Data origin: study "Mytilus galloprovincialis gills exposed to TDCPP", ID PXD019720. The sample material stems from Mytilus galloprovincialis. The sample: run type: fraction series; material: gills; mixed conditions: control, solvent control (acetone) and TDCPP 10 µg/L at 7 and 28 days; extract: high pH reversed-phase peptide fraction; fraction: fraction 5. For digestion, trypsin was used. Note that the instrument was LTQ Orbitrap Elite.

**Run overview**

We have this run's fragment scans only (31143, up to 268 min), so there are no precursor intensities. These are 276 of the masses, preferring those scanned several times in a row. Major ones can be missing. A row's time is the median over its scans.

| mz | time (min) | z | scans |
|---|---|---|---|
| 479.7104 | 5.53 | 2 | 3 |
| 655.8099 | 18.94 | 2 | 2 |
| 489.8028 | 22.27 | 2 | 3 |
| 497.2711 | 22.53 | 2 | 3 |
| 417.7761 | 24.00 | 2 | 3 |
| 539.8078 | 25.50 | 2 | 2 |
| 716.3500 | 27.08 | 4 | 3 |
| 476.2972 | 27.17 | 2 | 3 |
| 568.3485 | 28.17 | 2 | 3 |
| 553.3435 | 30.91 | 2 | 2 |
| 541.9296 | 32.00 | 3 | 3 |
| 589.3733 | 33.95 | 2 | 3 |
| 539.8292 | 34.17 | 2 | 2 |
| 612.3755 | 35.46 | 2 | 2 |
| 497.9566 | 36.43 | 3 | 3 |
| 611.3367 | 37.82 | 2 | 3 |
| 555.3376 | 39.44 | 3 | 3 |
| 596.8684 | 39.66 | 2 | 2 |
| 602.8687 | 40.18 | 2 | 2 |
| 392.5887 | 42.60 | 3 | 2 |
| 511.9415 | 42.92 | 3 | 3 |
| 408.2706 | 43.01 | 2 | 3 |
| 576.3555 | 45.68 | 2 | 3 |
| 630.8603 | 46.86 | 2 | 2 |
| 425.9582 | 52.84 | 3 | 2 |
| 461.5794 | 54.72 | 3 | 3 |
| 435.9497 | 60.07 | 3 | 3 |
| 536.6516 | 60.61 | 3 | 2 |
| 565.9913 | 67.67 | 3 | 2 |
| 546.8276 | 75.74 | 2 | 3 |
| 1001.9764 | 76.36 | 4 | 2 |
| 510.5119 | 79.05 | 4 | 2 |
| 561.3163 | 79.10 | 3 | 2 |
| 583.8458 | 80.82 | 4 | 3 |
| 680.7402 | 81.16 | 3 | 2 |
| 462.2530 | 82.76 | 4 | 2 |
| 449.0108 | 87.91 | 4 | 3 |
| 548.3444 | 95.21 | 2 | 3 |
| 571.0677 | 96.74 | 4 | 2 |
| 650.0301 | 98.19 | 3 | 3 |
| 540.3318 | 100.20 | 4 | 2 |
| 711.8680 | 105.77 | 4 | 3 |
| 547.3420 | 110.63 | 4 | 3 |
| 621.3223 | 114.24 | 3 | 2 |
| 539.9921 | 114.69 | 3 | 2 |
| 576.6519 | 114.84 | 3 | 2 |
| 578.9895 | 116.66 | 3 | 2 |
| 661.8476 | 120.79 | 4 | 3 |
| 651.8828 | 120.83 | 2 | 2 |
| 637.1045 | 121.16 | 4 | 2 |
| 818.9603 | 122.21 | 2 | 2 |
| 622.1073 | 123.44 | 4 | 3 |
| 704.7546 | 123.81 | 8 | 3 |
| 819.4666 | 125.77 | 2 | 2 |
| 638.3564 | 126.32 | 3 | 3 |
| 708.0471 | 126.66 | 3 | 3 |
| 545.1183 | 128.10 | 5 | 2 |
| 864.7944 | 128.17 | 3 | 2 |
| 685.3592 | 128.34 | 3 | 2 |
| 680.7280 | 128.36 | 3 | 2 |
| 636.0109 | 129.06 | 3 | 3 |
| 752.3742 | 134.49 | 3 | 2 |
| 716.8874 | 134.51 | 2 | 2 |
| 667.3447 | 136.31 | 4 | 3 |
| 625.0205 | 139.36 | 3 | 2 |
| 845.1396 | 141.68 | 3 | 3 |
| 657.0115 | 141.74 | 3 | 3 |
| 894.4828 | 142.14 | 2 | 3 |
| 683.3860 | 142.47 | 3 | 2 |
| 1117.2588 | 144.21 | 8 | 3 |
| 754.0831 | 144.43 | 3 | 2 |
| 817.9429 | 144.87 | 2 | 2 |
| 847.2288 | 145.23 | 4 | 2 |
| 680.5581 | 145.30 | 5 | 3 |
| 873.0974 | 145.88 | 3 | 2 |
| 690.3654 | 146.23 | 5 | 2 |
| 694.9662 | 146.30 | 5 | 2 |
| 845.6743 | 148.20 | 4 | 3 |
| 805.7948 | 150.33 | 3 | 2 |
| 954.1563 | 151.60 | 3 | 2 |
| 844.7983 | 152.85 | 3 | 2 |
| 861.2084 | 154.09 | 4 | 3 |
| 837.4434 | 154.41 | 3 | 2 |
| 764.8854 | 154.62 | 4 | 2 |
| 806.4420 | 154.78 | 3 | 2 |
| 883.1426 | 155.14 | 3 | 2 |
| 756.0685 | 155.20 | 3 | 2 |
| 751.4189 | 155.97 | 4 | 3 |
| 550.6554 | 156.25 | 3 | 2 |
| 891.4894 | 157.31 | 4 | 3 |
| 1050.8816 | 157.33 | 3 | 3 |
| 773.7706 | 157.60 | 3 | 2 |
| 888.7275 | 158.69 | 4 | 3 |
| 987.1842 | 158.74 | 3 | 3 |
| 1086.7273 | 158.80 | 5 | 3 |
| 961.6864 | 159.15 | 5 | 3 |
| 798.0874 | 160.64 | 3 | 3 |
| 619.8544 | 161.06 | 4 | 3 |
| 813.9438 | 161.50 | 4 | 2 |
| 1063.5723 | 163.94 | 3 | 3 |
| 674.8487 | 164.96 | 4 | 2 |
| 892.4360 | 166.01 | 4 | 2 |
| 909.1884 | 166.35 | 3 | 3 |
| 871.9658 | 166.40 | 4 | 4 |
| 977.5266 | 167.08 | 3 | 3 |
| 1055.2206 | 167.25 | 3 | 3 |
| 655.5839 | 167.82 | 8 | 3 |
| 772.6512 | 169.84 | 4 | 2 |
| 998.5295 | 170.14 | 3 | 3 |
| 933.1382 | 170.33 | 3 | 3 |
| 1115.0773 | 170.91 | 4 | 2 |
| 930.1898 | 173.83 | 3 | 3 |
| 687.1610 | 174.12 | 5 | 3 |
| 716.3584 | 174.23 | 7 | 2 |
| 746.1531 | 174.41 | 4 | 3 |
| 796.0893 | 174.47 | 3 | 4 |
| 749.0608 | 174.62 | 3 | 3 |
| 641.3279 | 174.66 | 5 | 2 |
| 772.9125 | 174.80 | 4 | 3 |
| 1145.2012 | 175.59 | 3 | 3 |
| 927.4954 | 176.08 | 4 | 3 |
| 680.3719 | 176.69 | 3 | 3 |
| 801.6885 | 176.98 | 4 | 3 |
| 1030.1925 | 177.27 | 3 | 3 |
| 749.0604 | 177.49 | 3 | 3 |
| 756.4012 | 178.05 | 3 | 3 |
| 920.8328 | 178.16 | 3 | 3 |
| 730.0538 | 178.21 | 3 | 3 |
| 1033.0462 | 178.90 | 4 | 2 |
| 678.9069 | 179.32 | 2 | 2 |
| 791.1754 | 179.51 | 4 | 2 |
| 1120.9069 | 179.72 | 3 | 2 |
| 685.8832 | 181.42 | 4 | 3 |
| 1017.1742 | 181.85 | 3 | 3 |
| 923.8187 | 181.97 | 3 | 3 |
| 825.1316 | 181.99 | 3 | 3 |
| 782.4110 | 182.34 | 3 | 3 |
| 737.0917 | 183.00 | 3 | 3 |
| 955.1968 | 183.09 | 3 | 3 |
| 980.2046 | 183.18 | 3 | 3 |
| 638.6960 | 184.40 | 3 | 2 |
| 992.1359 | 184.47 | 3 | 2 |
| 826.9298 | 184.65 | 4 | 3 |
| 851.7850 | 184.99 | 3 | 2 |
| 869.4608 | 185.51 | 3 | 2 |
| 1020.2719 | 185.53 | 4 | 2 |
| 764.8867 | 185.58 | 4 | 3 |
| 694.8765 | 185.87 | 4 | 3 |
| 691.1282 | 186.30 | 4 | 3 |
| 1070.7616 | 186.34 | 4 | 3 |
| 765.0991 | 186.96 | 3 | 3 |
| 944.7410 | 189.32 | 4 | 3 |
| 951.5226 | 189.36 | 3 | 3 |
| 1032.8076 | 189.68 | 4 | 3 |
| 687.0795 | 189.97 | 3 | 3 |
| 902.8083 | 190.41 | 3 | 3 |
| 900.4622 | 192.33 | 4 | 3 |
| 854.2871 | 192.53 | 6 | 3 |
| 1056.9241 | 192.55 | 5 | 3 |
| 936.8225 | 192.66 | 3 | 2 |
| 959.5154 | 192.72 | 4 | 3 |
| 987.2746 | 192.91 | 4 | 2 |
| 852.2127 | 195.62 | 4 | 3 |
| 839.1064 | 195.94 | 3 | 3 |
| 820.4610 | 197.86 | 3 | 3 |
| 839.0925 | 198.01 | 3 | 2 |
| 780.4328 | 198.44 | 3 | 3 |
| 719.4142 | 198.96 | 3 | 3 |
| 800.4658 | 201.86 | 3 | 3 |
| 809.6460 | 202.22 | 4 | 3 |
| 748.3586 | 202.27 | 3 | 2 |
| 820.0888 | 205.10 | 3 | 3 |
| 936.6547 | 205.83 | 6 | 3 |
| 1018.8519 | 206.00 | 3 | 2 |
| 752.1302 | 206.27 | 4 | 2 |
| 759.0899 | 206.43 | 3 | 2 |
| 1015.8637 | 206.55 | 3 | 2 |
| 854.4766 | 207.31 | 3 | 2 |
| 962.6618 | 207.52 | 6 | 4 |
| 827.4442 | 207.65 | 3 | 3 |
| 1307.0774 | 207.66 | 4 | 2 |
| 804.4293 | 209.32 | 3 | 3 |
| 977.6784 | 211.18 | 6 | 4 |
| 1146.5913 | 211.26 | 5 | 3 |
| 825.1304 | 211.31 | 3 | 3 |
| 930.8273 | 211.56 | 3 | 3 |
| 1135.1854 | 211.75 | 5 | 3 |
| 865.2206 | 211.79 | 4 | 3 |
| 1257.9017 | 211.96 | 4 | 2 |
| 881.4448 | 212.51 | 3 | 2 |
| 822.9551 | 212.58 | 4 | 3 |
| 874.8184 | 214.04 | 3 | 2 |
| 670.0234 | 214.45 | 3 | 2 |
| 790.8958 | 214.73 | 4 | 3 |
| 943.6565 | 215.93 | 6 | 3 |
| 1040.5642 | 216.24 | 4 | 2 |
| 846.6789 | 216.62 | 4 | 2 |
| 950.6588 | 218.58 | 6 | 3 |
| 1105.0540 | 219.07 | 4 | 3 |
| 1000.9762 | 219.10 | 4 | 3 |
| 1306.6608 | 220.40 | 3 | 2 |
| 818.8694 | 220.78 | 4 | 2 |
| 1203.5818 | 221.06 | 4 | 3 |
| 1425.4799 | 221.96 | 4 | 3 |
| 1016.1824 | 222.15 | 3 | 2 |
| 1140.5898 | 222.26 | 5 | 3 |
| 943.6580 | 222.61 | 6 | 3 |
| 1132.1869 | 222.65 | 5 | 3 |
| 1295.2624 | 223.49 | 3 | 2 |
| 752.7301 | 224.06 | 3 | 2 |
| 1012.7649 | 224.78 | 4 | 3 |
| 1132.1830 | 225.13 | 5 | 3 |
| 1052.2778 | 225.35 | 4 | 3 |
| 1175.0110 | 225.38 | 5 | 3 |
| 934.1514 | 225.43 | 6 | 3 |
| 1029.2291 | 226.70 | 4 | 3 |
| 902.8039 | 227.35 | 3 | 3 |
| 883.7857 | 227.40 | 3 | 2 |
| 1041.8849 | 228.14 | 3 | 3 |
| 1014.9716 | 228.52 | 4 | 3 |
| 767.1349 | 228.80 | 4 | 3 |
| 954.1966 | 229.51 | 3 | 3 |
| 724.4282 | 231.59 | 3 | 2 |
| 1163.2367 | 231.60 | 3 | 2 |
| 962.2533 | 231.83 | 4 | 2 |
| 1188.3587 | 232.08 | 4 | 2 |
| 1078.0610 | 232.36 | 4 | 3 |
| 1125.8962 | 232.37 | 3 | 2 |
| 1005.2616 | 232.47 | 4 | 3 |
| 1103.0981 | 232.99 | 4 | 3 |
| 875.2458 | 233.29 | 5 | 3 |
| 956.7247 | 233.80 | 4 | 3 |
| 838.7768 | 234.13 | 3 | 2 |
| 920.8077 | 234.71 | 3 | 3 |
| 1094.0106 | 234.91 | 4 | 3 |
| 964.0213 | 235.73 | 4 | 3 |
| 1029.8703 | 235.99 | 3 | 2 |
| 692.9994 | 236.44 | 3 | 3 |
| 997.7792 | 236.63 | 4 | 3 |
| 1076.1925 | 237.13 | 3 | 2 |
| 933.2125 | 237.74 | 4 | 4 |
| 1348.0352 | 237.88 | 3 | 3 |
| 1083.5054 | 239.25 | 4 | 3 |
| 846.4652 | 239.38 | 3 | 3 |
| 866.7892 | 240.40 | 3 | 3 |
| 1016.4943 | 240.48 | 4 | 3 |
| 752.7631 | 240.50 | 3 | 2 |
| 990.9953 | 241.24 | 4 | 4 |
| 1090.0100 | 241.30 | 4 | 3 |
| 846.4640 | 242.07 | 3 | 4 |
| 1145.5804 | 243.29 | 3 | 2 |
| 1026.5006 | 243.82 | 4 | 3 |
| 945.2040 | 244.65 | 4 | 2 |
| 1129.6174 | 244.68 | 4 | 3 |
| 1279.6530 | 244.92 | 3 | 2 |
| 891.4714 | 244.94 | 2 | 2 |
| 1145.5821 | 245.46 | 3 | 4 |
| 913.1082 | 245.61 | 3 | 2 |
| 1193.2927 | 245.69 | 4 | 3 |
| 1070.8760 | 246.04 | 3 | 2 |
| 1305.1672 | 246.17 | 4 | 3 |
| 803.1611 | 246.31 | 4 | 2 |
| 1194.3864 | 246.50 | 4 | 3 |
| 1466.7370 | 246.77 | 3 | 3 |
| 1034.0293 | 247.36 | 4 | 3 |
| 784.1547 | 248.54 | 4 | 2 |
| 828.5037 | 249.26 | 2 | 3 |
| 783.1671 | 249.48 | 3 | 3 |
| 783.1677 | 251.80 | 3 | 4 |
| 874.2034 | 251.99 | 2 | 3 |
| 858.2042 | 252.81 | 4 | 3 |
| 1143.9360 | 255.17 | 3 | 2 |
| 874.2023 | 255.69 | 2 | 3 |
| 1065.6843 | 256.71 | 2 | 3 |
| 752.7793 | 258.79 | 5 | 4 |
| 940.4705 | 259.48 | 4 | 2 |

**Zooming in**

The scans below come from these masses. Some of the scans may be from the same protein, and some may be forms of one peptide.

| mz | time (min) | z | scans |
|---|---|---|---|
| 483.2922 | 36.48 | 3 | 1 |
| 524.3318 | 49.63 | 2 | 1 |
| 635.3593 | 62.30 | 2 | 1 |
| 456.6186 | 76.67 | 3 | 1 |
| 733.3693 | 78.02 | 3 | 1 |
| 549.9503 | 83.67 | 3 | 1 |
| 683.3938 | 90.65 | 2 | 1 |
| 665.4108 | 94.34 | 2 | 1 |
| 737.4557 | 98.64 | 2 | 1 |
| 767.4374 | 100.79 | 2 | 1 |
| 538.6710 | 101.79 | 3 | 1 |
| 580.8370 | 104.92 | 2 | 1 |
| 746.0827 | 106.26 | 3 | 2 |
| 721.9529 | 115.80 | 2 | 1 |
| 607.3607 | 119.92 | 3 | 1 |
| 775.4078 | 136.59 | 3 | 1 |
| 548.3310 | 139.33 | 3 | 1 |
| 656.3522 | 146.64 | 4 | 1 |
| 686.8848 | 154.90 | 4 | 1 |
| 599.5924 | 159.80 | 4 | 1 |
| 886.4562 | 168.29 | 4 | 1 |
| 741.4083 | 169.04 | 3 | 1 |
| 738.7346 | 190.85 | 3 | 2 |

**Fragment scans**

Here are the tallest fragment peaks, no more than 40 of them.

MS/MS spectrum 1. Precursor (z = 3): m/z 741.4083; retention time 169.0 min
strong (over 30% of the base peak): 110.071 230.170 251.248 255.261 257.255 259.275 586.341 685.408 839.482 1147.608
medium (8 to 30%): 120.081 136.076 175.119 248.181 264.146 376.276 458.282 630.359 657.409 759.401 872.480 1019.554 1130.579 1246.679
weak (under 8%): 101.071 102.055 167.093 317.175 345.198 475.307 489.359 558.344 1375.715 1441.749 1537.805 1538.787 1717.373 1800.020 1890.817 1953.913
Annotation: 175.119 is y1 +R, 630.359 is y5, 759.401 is y6 +E, 872.480 is y7 +L, 1019.554 is y8 +F, 1147.608 is y9 +Q, 1246.679 is y10 +V, 1537.805 is y13 +PGH, 345.198 is b1 +[+229.1629]-D, 458.282 is b2 +I, 586.341 is b3 +Q, 685.408 is b4 +V, 839.482 is b6 +PG, 1130.579 is y9-NH3, 558.344 is a3, 657.409 is a4, 101.071 is imm(Q), 102.055 is imm(E), 110.071 is imm(H), 120.081 is imm(F), 230.170 is intact tag
Peptide call: [+229.1629]-DIQVPGHVQFLEIINDR
Match confidence: secure
Source protein: non-specific serine/threonine protein kinase (MGAL_10B050587, A0A8B6BV93)

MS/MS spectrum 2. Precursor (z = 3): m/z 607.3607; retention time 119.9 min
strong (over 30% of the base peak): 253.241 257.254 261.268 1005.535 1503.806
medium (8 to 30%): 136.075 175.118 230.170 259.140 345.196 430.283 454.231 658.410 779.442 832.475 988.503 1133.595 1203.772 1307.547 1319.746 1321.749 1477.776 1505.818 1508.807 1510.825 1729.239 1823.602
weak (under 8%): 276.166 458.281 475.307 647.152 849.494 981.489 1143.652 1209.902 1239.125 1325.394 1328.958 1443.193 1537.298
Annotation: 175.118 is y1 +R, 276.166 is y2 +T, 779.442 is y6, 1005.535 is y8 +PE, 345.196 is b1 +[+229.1629]-D, 458.281 is b2 +L, 259.140 is y2-NH3, 988.503 is y8-NH3, 430.283 is a2, 454.231 is int. PENL, 136.075 is imm(Y), 230.170 is intact tag
Peptide call: [+229.1629]-DLK[+229.1629]PENLLYTR
Match confidence: secure
Source protein: non-specific serine/threonine protein kinase (MGAL_10B001081, A0A8B6HD03)

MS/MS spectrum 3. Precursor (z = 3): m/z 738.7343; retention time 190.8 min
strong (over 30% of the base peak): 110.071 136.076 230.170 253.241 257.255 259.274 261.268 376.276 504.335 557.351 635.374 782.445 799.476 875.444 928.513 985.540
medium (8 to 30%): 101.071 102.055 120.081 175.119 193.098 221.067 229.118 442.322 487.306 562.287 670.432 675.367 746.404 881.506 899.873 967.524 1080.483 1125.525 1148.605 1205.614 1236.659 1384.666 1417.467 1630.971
Annotation: 376.276 is y1 +K[+229.1629], 504.335 is y2 +Q, 635.374 is y3 +M, 782.445 is y4 +F, 881.506 is y5 +V, 442.322 is b2 +[+229.1629]-LV, 557.351 is b3 +D, 670.432 is b4 +L, 799.476 is b5 +E, 928.513 is b6 +E, 985.540 is b7 +G, 1148.605 is b8 +Y, 1205.614 is b9 +G, 487.306 is y2-NH3, 967.524 is b7-H2O, 229.118 is int. DL, 101.071 is imm(Q), 102.055 is imm(E), 120.081 is imm(F), 136.076 is imm(Y), 230.170 is intact tag
Peptide call: [+229.1629]-LVDLEEGYGQVFMQK[+229.1629]
Match confidence: secure
Source protein: Ubiquitin-like domain-containing protein (MGAL_10B019503, A0A8B6FCP3)

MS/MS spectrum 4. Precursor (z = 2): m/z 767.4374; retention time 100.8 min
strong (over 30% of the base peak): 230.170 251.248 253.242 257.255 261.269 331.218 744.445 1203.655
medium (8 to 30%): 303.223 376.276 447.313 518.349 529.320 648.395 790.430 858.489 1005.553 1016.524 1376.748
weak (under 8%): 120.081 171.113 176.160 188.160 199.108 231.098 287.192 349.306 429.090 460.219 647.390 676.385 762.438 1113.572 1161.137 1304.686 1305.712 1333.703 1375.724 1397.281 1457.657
Annotation: 376.276 is y1 +K[+229.1629], 447.313 is y2 +A, 518.349 is y3 +A, 647.390 is y4 +E, 744.445 is y5 +P, 858.489 is y6 +N, 1005.553 is y7 +F, 1203.655 is y9 +PT, 331.218 is b1 +[+229.1629]-T, 529.320 is b3 +PT, 676.385 is b4 +F, 790.430 is b5 +N, 1016.524 is b7 +PE, 303.223 is a1, 648.395 is a4, 762.438 is a5, 460.219 is int. PTFN, 120.081 is imm(F), 230.170 is intact tag
Peptide call: [+229.1629]-TPTFNPEAAK[+229.1629]
Match confidence: secure
Source protein: Ubiquitin-like domain-containing protein (MGAL_10B019503, A0A8B6FCP3)

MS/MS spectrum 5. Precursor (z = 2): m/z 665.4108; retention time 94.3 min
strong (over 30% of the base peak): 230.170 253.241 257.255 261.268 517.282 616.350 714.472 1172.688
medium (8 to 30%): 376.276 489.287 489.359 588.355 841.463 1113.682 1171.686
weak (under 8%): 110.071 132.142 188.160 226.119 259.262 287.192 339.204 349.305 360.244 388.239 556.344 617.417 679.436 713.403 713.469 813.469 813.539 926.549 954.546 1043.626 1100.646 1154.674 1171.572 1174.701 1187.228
Annotation: 376.276 is y1 +K[+229.1629], 489.359 is y2 +L, 617.417 is y3 +Q, 714.472 is y4 +P, 813.539 is y5 +V, 1043.626 is y7 +TE, 287.192 is b1 +[+229.1629]-G, 388.239 is b2 +T, 517.282 is b3 +E, 616.350 is b4 +V, 713.403 is b5 +P, 841.463 is b6 +Q, 954.546 is b7 +L, 360.244 is a2, 489.287 is a3, 588.355 is a4, 813.469 is a6, 926.549 is a7, 339.204 is int. PQL, 230.170 is intact tag
Peptide call: [+229.1629]-GTEVPQLK[+229.1629]
Match confidence: secure
Source protein: Uncharacterized protein (MGAL_10B049448, A0A8B6FCC8)

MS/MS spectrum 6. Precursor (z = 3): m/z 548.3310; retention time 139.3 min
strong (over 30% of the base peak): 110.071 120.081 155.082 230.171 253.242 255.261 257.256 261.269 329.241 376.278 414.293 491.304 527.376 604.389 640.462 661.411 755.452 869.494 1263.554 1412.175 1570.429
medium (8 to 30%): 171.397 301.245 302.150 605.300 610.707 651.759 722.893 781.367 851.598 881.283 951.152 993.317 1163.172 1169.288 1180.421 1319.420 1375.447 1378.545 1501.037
Annotation: 376.278 is y1 +K[+229.1629], 491.304 is y2 +D, 604.389 is y3 +L, 661.411 is y4 +G, 329.241 is b1 +[+229.1629]-V, 755.452 is b5, 869.494 is b6 +N, 301.245 is a1, 230.171 is intact tag
Peptide call: [+229.1629]-VPLSENIGLDK[+229.1629]
Match confidence: secure
Source protein: Glutathione reductase (MGAL_10B029158, A0A8B6DU33)

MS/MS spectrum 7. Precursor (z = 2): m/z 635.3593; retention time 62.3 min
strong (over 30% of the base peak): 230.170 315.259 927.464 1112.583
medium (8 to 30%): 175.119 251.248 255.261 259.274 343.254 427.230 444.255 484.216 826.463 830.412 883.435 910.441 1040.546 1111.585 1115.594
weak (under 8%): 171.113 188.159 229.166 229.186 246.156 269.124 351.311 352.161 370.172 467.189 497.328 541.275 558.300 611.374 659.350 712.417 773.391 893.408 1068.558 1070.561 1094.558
Annotation: 175.119 is y1 +R, 246.156 is y2 +A, 444.255 is y4 +PT, 558.300 is y5 +N, 659.350 is y6 +T, 773.391 is y7 +N, 830.412 is y8 +G, 927.464 is y9 +P, 343.254 is b1 +[+229.1629]-I, 497.328 is b3 +PG, 611.374 is b4 +N, 712.417 is b5 +T, 826.463 is b6 +N, 427.230 is y4-NH3, 541.275 is y5-NH3, 910.441 is y9-NH3, 315.259 is a1, 269.124 is int. PGN, 370.172 is int. PGNT, 484.216 is int. PGNTN, 230.170 is intact tag
Peptide call: [+229.1629]-IPGNTNPTAR
Match confidence: secure
Source protein: Cilia- and flagella-associated protein 126 (MGAL_10B037626, A0A8B6HJY0)

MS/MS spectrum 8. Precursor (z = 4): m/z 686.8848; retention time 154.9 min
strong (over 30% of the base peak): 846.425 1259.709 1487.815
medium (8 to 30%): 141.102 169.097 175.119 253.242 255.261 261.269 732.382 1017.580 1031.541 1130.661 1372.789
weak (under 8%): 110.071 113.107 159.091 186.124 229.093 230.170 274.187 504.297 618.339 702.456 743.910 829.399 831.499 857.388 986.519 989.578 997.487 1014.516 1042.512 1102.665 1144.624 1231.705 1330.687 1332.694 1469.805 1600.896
Annotation: 175.119 is y1 +R, 1130.661 is y8, 1372.789 is y10 +EL, 1487.815 is y11 +D, 1600.896 is y12 +L, 1031.541 is b7, 1144.624 is b8 +L, 1469.805 is y11-H2O, 1014.516 is b7-NH3, 230.170 is intact tag
Peptide call: [+229.1629]-ERETTGQLLDELGK[+229.1629]ELGELR
Match confidence: probable
Source protein: Rab11 family-interacting protein 3/4 (MGAL_10B004561, A0A8B6FLY1)

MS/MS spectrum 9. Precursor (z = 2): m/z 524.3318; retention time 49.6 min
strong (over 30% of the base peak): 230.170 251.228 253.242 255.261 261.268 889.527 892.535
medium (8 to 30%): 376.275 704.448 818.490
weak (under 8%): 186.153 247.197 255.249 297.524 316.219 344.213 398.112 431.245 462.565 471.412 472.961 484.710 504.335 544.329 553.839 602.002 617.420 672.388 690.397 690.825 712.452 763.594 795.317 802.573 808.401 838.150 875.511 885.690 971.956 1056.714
Annotation: nothing assigned
Peptide call: not identified

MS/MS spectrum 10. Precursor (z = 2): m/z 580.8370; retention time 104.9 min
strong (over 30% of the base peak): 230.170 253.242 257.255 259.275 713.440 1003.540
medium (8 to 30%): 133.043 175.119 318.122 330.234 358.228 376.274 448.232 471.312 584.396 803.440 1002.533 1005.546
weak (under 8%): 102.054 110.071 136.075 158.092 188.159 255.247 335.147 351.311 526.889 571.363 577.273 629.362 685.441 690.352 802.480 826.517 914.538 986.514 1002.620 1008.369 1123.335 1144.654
Annotation: 175.119 is y1 +R, 335.147 is y2 +C[+57.0215], 448.232 is y3 +L, 577.273 is y4 +E, 690.352 is y5 +I, 803.440 is y6 +L, 358.228 is b1 +[+229.1629]-Q, 471.312 is b2 +L, 584.396 is b3 +I, 713.440 is b4 +E, 826.517 is b5 +L, 158.092 is y1-NH3, 318.122 is y2-NH3, 330.234 is a1, 685.441 is a4, 102.054 is imm(E), 133.043 is imm(C(cam)), 230.170 is intact tag
Peptide call: [+229.1629]-QLIELC[+57.0215]R
Match confidence: uncertain
Next best: [+229.1629]-QLIEIC[+57.0215]R (uncertain)
These differ only by I and L, which have the same mass.
Source protein: Coatomer subunit alpha (MGAL_10B085042, A0A8B6EAM9)

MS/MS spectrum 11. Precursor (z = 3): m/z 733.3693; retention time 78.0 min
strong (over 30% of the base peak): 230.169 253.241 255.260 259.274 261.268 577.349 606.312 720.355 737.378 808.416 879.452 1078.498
Annotation: 577.349 is y3 +NSK[+229.1629], 737.378 is y4 +C[+57.0215], 808.416 is y5 +A, 879.452 is y6 +A, 606.312 is b4, 720.355 is b5 +N, 1078.498 is b8 +TQE, 230.169 is intact tag
Peptide call: [+229.1629]-ASAM[+15.9949]NTQELQAAC[+57.0215]NSK[+229.1629]
Match confidence: probable
Source protein: Tumor necrosis factor ligand superfamily member 10 (MGAL_10B073140, A0A8B6DWZ2)

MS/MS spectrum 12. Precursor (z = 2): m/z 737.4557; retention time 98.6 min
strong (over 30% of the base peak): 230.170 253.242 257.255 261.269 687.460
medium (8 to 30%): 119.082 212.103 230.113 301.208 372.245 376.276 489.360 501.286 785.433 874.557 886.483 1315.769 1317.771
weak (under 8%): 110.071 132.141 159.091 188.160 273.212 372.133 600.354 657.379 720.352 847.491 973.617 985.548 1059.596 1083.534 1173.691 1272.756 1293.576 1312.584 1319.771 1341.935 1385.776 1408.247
Annotation: 376.276 is y1 +K[+229.1629], 489.360 is y2 +L, 874.557 is y6, 973.617 is y7 +V, 1173.691 is y9 +AE, 301.208 is b1 +[+229.1629]-A, 372.245 is b2 +A, 501.286 is b3 +E, 600.354 is b4 +V, 657.379 is b5 +G, 785.433 is b6 +Q, 886.483 is b7 +T, 985.548 is b8 +V, 273.212 is a1, 230.170 is intact tag
Peptide call: [+229.1629]-AAEVGQTVLK[+229.1629]
Match confidence: secure
Source protein: Nuclear pore complex protein Nup210 (MGAL_10B008439, A0A8B6F7I0)

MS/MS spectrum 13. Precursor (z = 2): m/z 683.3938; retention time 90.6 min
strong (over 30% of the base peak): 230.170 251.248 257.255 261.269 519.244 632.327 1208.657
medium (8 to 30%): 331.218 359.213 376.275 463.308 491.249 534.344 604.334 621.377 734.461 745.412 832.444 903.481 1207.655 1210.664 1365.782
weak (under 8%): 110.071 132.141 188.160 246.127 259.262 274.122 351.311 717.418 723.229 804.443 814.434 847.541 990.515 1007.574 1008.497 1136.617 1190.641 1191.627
Annotation: 376.275 is y1 +K[+229.1629], 463.308 is y2 +S, 534.344 is y3 +A, 621.377 is y4 +S, 734.461 is y5 +I, 847.541 is y6 +I, 1007.574 is y7 +C[+57.0215], 359.213 is b1 +[+229.1629]-E, 519.244 is b2 +C[+57.0215], 632.327 is b3 +I, 745.412 is b4 +I, 832.444 is b5 +S, 903.481 is b6 +A, 990.515 is b7 +S, 814.434 is b5-H2O, 331.218 is a1, 491.249 is a2, 604.334 is a3, 717.418 is a4, 804.443 is a5, 1365.782 is p, 230.170 is intact tag
Peptide call: [+229.1629]-EC[+57.0215]IISASK[+229.1629]
Match confidence: secure
Source protein: T-complex protein 1 subunit alpha (MGAL_10B085441, A0A8B6DIG2)

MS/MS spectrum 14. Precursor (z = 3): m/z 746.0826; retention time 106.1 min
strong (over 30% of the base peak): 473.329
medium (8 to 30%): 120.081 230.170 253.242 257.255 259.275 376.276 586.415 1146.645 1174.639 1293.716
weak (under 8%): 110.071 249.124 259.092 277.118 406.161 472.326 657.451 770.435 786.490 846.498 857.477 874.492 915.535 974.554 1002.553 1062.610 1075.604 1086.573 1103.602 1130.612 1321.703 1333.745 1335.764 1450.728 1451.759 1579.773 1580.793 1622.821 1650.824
Annotation: 376.276 is y1 +K[+229.1629], 473.329 is y2 +P, 586.415 is y3 +I, 657.451 is y4 +A, 786.490 is y5 +E, 915.535 is y6 +E, 1062.610 is y7 +F, 874.492 is b7, 1002.553 is b8 +Q, 1103.602 is b9 +T, 1174.639 is b10 +A, 1321.703 is b11 +F, 1450.728 is b12 +E, 1579.773 is b13 +E, 1650.824 is b14 +A, 770.435 is b6-NH3, 857.477 is b7-NH3, 1086.573 is b9-NH3, 846.498 is a7, 974.554 is a8, 1075.604 is a9, 1146.645 is a10, 1293.716 is a11, 249.124 is int. FE-CO, 259.092 is int. EE, 277.118 is int. FE, 406.161 is int. FEE, 120.081 is imm(F), 230.170 is intact tag
Peptide call: [+229.1629]-RLSSGGSQTAFEEAIPK[+229.1629]
Match confidence: secure
Source protein: Aspartyl aminopeptidase (MGAL_10B022580, A0A8B6CUP0)

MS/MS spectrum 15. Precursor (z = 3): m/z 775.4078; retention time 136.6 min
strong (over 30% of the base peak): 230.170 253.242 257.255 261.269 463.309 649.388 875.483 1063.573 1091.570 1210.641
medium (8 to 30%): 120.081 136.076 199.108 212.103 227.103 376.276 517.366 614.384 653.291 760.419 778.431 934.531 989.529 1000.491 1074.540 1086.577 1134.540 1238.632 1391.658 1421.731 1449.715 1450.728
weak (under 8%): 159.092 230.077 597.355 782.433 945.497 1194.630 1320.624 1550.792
Annotation: 376.276 is y1 +K[+229.1629], 463.309 is y2 +S, 649.388 is y3 +W, 778.431 is y4 +E, 875.483 is y5 +P, 989.529 is y6 +N, 1086.577 is y7 +P, 614.384 is b3 +[+229.1629]-IRN[+0.9840], 1091.570 is b7, 1238.632 is b8 +F, 760.419 is y4-H2O, 597.355 is b3-NH3, 782.433 is b5-NH3, 945.497 is b6-NH3, 1074.540 is b7-NH3, 1063.573 is a7, 1210.641 is a8, 199.108 is int. PE-CO, 212.103 is int. PN, 227.103 is int. PE, 120.081 is imm(F), 136.076 is imm(Y), 159.092 is imm(W), 230.170 is intact tag
Peptide call: [+229.1629]-IRN[+0.9840]GQYEFPNPEWSK[+229.1629]
Match confidence: secure
Source protein: non-specific serine/threonine protein kinase (MGAL_10B001081, A0A8B6HD03)

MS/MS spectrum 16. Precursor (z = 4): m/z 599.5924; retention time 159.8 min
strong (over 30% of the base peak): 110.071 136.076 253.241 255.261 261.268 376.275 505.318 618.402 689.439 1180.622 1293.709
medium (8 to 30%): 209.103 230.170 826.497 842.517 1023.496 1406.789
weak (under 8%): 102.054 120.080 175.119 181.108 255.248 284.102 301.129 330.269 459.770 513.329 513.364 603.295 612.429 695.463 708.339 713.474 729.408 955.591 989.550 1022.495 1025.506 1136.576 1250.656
Annotation: 376.275 is y1 +K[+229.1629], 505.318 is y2 +E, 618.402 is y3 +L, 689.439 is y4 +A, 826.497 is y5 +H, 459.770 is b4++, 1180.622 is b6 +FD, 1293.709 is b7 +L, 1406.789 is b8 +L, 181.108 is int. HA-CO, 209.103 is int. HA, 301.129 is int. YH, 102.054 is imm(E), 110.071 is imm(H), 120.080 is imm(F), 136.076 is imm(Y), 230.170 is intact tag
Peptide call: [+229.1629]-SK[+229.1629]EDFDLLYHALEK[+229.1629]
Match confidence: secure
Source protein: Ubiquitin-like domain-containing protein (MGAL_10B019503, A0A8B6FCP3)

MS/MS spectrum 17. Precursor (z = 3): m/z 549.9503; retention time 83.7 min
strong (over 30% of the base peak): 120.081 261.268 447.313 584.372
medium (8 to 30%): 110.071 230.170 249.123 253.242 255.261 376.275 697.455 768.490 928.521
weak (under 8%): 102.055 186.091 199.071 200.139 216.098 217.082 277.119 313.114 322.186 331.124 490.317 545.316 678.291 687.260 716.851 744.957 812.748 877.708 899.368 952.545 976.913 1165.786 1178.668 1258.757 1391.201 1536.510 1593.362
Annotation: nothing assigned
Peptide call: no peptide assigned

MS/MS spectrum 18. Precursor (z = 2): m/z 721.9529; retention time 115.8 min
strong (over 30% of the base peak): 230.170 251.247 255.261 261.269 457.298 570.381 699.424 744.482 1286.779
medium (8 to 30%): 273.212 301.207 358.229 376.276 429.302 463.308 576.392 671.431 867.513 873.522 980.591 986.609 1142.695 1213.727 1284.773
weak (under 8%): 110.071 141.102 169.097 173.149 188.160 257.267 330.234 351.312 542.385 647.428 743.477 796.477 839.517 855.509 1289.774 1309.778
Annotation: 376.276 is y1 +K[+229.1629], 463.308 is y2 +S, 576.392 is y3 +I, 647.428 is y4 +A, 744.482 is y5 +P, 873.522 is y6 +E, 986.609 is y7 +L, 1142.695 is y9 +GV, 301.207 is b1 +[+229.1629]-A, 358.229 is b2 +G, 457.298 is b3 +V, 570.381 is b4 +L, 699.424 is b5 +E, 796.477 is b6 +P, 867.513 is b7 +A, 980.591 is b8 +I, 855.509 is y6-H2O, 273.212 is a1, 330.234 is a2, 429.302 is a3, 542.385 is a4, 671.431 is a5, 839.517 is a7, 141.102 is int. PA-CO, 169.097 is int. PA, 230.170 is intact tag
Peptide call: [+229.1629]-AGVLEPAISK[+229.1629]
Match confidence: secure
Source protein: T-complex protein 1 subunit alpha (MGAL_10B085441, A0A8B6DIG2)

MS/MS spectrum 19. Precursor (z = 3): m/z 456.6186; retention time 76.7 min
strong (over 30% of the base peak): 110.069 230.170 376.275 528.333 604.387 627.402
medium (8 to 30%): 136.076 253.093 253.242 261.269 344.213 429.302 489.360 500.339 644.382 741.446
Annotation: 376.275 is y1 +K[+229.1629], 604.387 is y3 +LD, 741.446 is y4 +H, 344.213 is b1 +[+229.1629]-N, 627.402 is b4 +VIA, 110.069 is imm(H), 230.170 is intact tag
Peptide call: [+229.1629]-NVIAHLDK[+229.1629]
Match confidence: favoured
Source protein: Uncharacterized protein (MGAL_10B000729, A0A8B6FI36), if the peptide is right

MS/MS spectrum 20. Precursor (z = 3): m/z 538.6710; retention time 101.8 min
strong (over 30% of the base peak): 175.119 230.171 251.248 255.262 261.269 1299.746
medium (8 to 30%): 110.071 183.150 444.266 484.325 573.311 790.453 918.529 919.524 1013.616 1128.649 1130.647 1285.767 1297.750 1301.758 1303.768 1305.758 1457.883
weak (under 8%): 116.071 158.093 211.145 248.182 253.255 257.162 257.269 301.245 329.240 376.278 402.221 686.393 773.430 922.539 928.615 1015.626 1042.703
Annotation: 175.119 is y1 +R, 484.325 is y4 +PIV, 928.615 is y6 +SK[+229.1629], 1285.767 is y9 +DEL, 329.240 is b1 +[+229.1629]-V, 444.266 is b2 +D, 573.311 is b3 +E, 686.393 is b4 +L, 773.430 is b5 +S, 158.093 is y1-NH3, 257.162 is y2-NH3, 301.245 is a1, 230.171 is intact tag
Peptide call: [+229.1629]-VDELSK[+229.1629]PIVR
Match confidence: secure
Source protein: Uncharacterized protein (MGAL_10B001231, A0A8B6GDL8)

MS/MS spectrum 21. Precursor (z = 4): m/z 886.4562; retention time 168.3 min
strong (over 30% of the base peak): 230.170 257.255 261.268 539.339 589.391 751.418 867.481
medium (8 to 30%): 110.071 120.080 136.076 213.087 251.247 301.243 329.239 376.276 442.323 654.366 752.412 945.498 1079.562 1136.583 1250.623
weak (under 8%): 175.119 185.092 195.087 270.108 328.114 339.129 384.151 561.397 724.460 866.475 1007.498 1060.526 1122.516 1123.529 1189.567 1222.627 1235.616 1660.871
Annotation: 376.276 is y1 +K[+229.1629], 539.339 is y2 +Y, 654.366 is y3 +D, 751.418 is y4 +P, 945.498 is y6 +GH, 1060.526 is y7 +N[+0.9840], 1189.567 is y8 +E, 1660.871 is y10 +K[+229.1629]N, 329.239 is b1 +[+229.1629]-V, 442.323 is b2 +L, 589.391 is b3 +F, 867.481 is b5 +YD, 1079.562 is b7 +PD, 1136.583 is b8 +G, 1250.623 is b9 +N, 301.243 is a1, 561.397 is a3, 1222.627 is a9, 185.092 is int. DP-CO, 195.087 is int. GH, 213.087 is int. DP, 270.108 is int. PDG, 328.114 is int. DPD, 384.151 is int. PDGN, 110.071 is imm(H), 120.080 is imm(F), 136.076 is imm(Y), 230.170 is intact tag
Peptide call: [+229.1629]-VLFYDPDGNILDQYK[+229.1629]NEN[+0.9840]GHPDYK[+229.1629]
Match confidence: secure
Source protein: Thioredoxin domain-containing protein 12 (MGAL_10B077121, A0A8B6BXD2)

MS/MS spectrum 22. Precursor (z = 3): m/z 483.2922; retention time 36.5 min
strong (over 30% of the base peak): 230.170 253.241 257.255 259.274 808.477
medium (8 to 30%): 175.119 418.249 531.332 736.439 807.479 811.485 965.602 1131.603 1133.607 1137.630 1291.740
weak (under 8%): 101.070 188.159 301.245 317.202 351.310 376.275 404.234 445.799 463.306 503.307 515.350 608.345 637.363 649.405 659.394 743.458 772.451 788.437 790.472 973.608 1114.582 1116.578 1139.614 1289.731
Annotation: 175.119 is y1 +R, 317.202 is b1 +[+229.1629]-S, 418.249 is b2 +T, 531.332 is b3 +L, 659.394 is b4 +Q, 788.437 is b5 +E, 515.350 is y2-NH3, 772.451 is y4-NH3, 101.070 is imm(Q), 230.170 is intact tag
Peptide call: [+229.1629]-STLQEQK[+229.1629]R
Match confidence: probable
Source protein: Coatomer subunit alpha (MGAL_10B085042, A0A8B6EAM9)

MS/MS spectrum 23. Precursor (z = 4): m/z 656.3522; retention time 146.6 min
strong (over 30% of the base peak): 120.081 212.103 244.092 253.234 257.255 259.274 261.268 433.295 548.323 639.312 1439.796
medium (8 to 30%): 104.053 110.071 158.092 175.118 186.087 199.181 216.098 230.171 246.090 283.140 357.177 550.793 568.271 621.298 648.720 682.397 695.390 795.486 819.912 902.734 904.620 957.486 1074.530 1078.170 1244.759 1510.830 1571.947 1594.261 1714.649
Annotation: 175.118 is y1 +R, 682.397 is y6, 795.486 is y7 +L, 244.092 is b2 +QD, 357.177 is b3 +L, 568.271 is b5 +PN, 639.312 is b6 +A, 158.092 is y1-NH3, 621.298 is b6-H2O, 216.098 is a2, 283.140 is int. PNA, 104.053 is imm(M), 110.071 is imm(H), 230.171 is intact tag
Peptide call: QDLPNAMNAAEVTDK[+229.1629]LGLHSLR
Match confidence: probable
Source protein: ADP-ribosylation factor (MGAL_10B071477, A0A8B6D2T4)

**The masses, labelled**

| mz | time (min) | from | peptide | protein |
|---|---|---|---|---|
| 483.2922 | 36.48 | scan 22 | [+229.1629]-STLQEQK[+229.1629]R | Coatomer subunit alpha (A0A8B6EAM9) |
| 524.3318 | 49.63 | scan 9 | not assigned | - |
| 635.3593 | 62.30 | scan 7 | [+229.1629]-IPGNTNPTAR | Cilia- and flagella-associated protein 126 (A0A8B6HJY0) |
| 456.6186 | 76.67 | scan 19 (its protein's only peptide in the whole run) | [+229.1629]-NVIAHLDK[+229.1629] (uncertain) | Uncharacterized protein (A0A8B6FI36), if the peptide is right (rests on one peptide) |
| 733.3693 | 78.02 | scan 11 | [+229.1629]-ASAM[+15.9949]NTQELQAAC[+57.0215]NSK[+229.1629] | Tumor necrosis factor ligand superfamily member 10 (A0A8B6DWZ2) |
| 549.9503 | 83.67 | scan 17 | not assigned | - |
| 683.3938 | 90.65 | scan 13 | [+229.1629]-EC[+57.0215]IISASK[+229.1629] | T-complex protein 1 subunit alpha (A0A8B6DIG2) |
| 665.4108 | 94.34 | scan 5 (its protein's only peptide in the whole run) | [+229.1629]-GTEVPQLK[+229.1629] | Uncharacterized protein (A0A8B6FCC8) (rests on one peptide) |
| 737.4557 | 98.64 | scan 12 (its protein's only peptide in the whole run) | [+229.1629]-AAEVGQTVLK[+229.1629] | Nuclear pore complex protein Nup210 (A0A8B6F7I0) (rests on one peptide) |
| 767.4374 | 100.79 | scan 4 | [+229.1629]-TPTFNPEAAK[+229.1629] | Ubiquitin-like domain-containing protein (A0A8B6FCP3) |
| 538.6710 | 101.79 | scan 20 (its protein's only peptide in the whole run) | [+229.1629]-VDELSK[+229.1629]PIVR | Uncharacterized protein (A0A8B6GDL8) (rests on one peptide) |
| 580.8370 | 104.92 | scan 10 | [+229.1629]-QLIELC[+57.0215]R (I or L uncertain) | Coatomer subunit alpha (A0A8B6EAM9) |
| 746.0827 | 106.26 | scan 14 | [+229.1629]-RLSSGGSQTAFEEAIPK[+229.1629] | Aspartyl aminopeptidase (A0A8B6CUP0) |
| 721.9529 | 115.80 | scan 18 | [+229.1629]-AGVLEPAISK[+229.1629] | T-complex protein 1 subunit alpha (A0A8B6DIG2) |
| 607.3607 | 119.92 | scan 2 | [+229.1629]-DLK[+229.1629]PENLLYTR | non-specific serine/threonine protein kinase (A0A8B6HD03) |
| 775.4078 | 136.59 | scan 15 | [+229.1629]-IRN[+0.9840]GQYEFPNPEWSK[+229.1629] | non-specific serine/threonine protein kinase (A0A8B6HD03) |
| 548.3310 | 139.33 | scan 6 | [+229.1629]-VPLSENIGLDK[+229.1629] | Glutathione reductase (A0A8B6DU33) |
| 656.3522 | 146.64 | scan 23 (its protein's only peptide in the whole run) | QDLPNAMNAAEVTDK[+229.1629]LGLHSLR | ADP-ribosylation factor (A0A8B6D2T4) (rests on one peptide) |
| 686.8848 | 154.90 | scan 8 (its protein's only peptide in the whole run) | [+229.1629]-ERETTGQLLDELGK[+229.1629]ELGELR | Rab11 family-interacting protein 3/4 (A0A8B6FLY1) (rests on one peptide) |
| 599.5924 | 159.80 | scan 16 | [+229.1629]-SK[+229.1629]EDFDLLYHALEK[+229.1629] | Ubiquitin-like domain-containing protein (A0A8B6FCP3) |
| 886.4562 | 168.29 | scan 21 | [+229.1629]-VLFYDPDGNILDQYK[+229.1629]NEN[+0.9840]GHPDYK[+229.1629] | Thioredoxin domain-containing protein 12 (A0A8B6BXD2) |
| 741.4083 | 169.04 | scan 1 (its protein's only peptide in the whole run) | [+229.1629]-DIQVPGHVQFLEIINDR | non-specific serine/threonine protein kinase (A0A8B6BV93) (rests on one peptide) |
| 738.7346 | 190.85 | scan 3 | [+229.1629]-LVDLEEGYGQVFMQK[+229.1629] | Ubiquitin-like domain-containing protein (A0A8B6FCP3) |

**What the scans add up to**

- Scans 2 and 15: 2 peptides of non-specific serine/threonine protein kinase (MGAL_10B001081, A0A8B6HD03). These scans cover residues 145-155 and 239-253 of its 355 residues.
- Scans 3, 4 and 16: 3 peptides of Ubiquitin-like domain-containing protein (MGAL_10B019503, A0A8B6FCP3). These scans cover residues 480-493, 655-664 and 807-821 of its 869 residues.
- Scans 10 and 22: 2 peptides of Coatomer subunit alpha (MGAL_10B085042, A0A8B6EAM9). These scans cover residues 1053-1059 and 1077-1084 of its 1225 residues.
- Scans 13 and 18: 2 peptides of T-complex protein 1 subunit alpha (MGAL_10B085441, A0A8B6DIG2). These scans cover residues 149-156 and 512-521 of its 566 residues.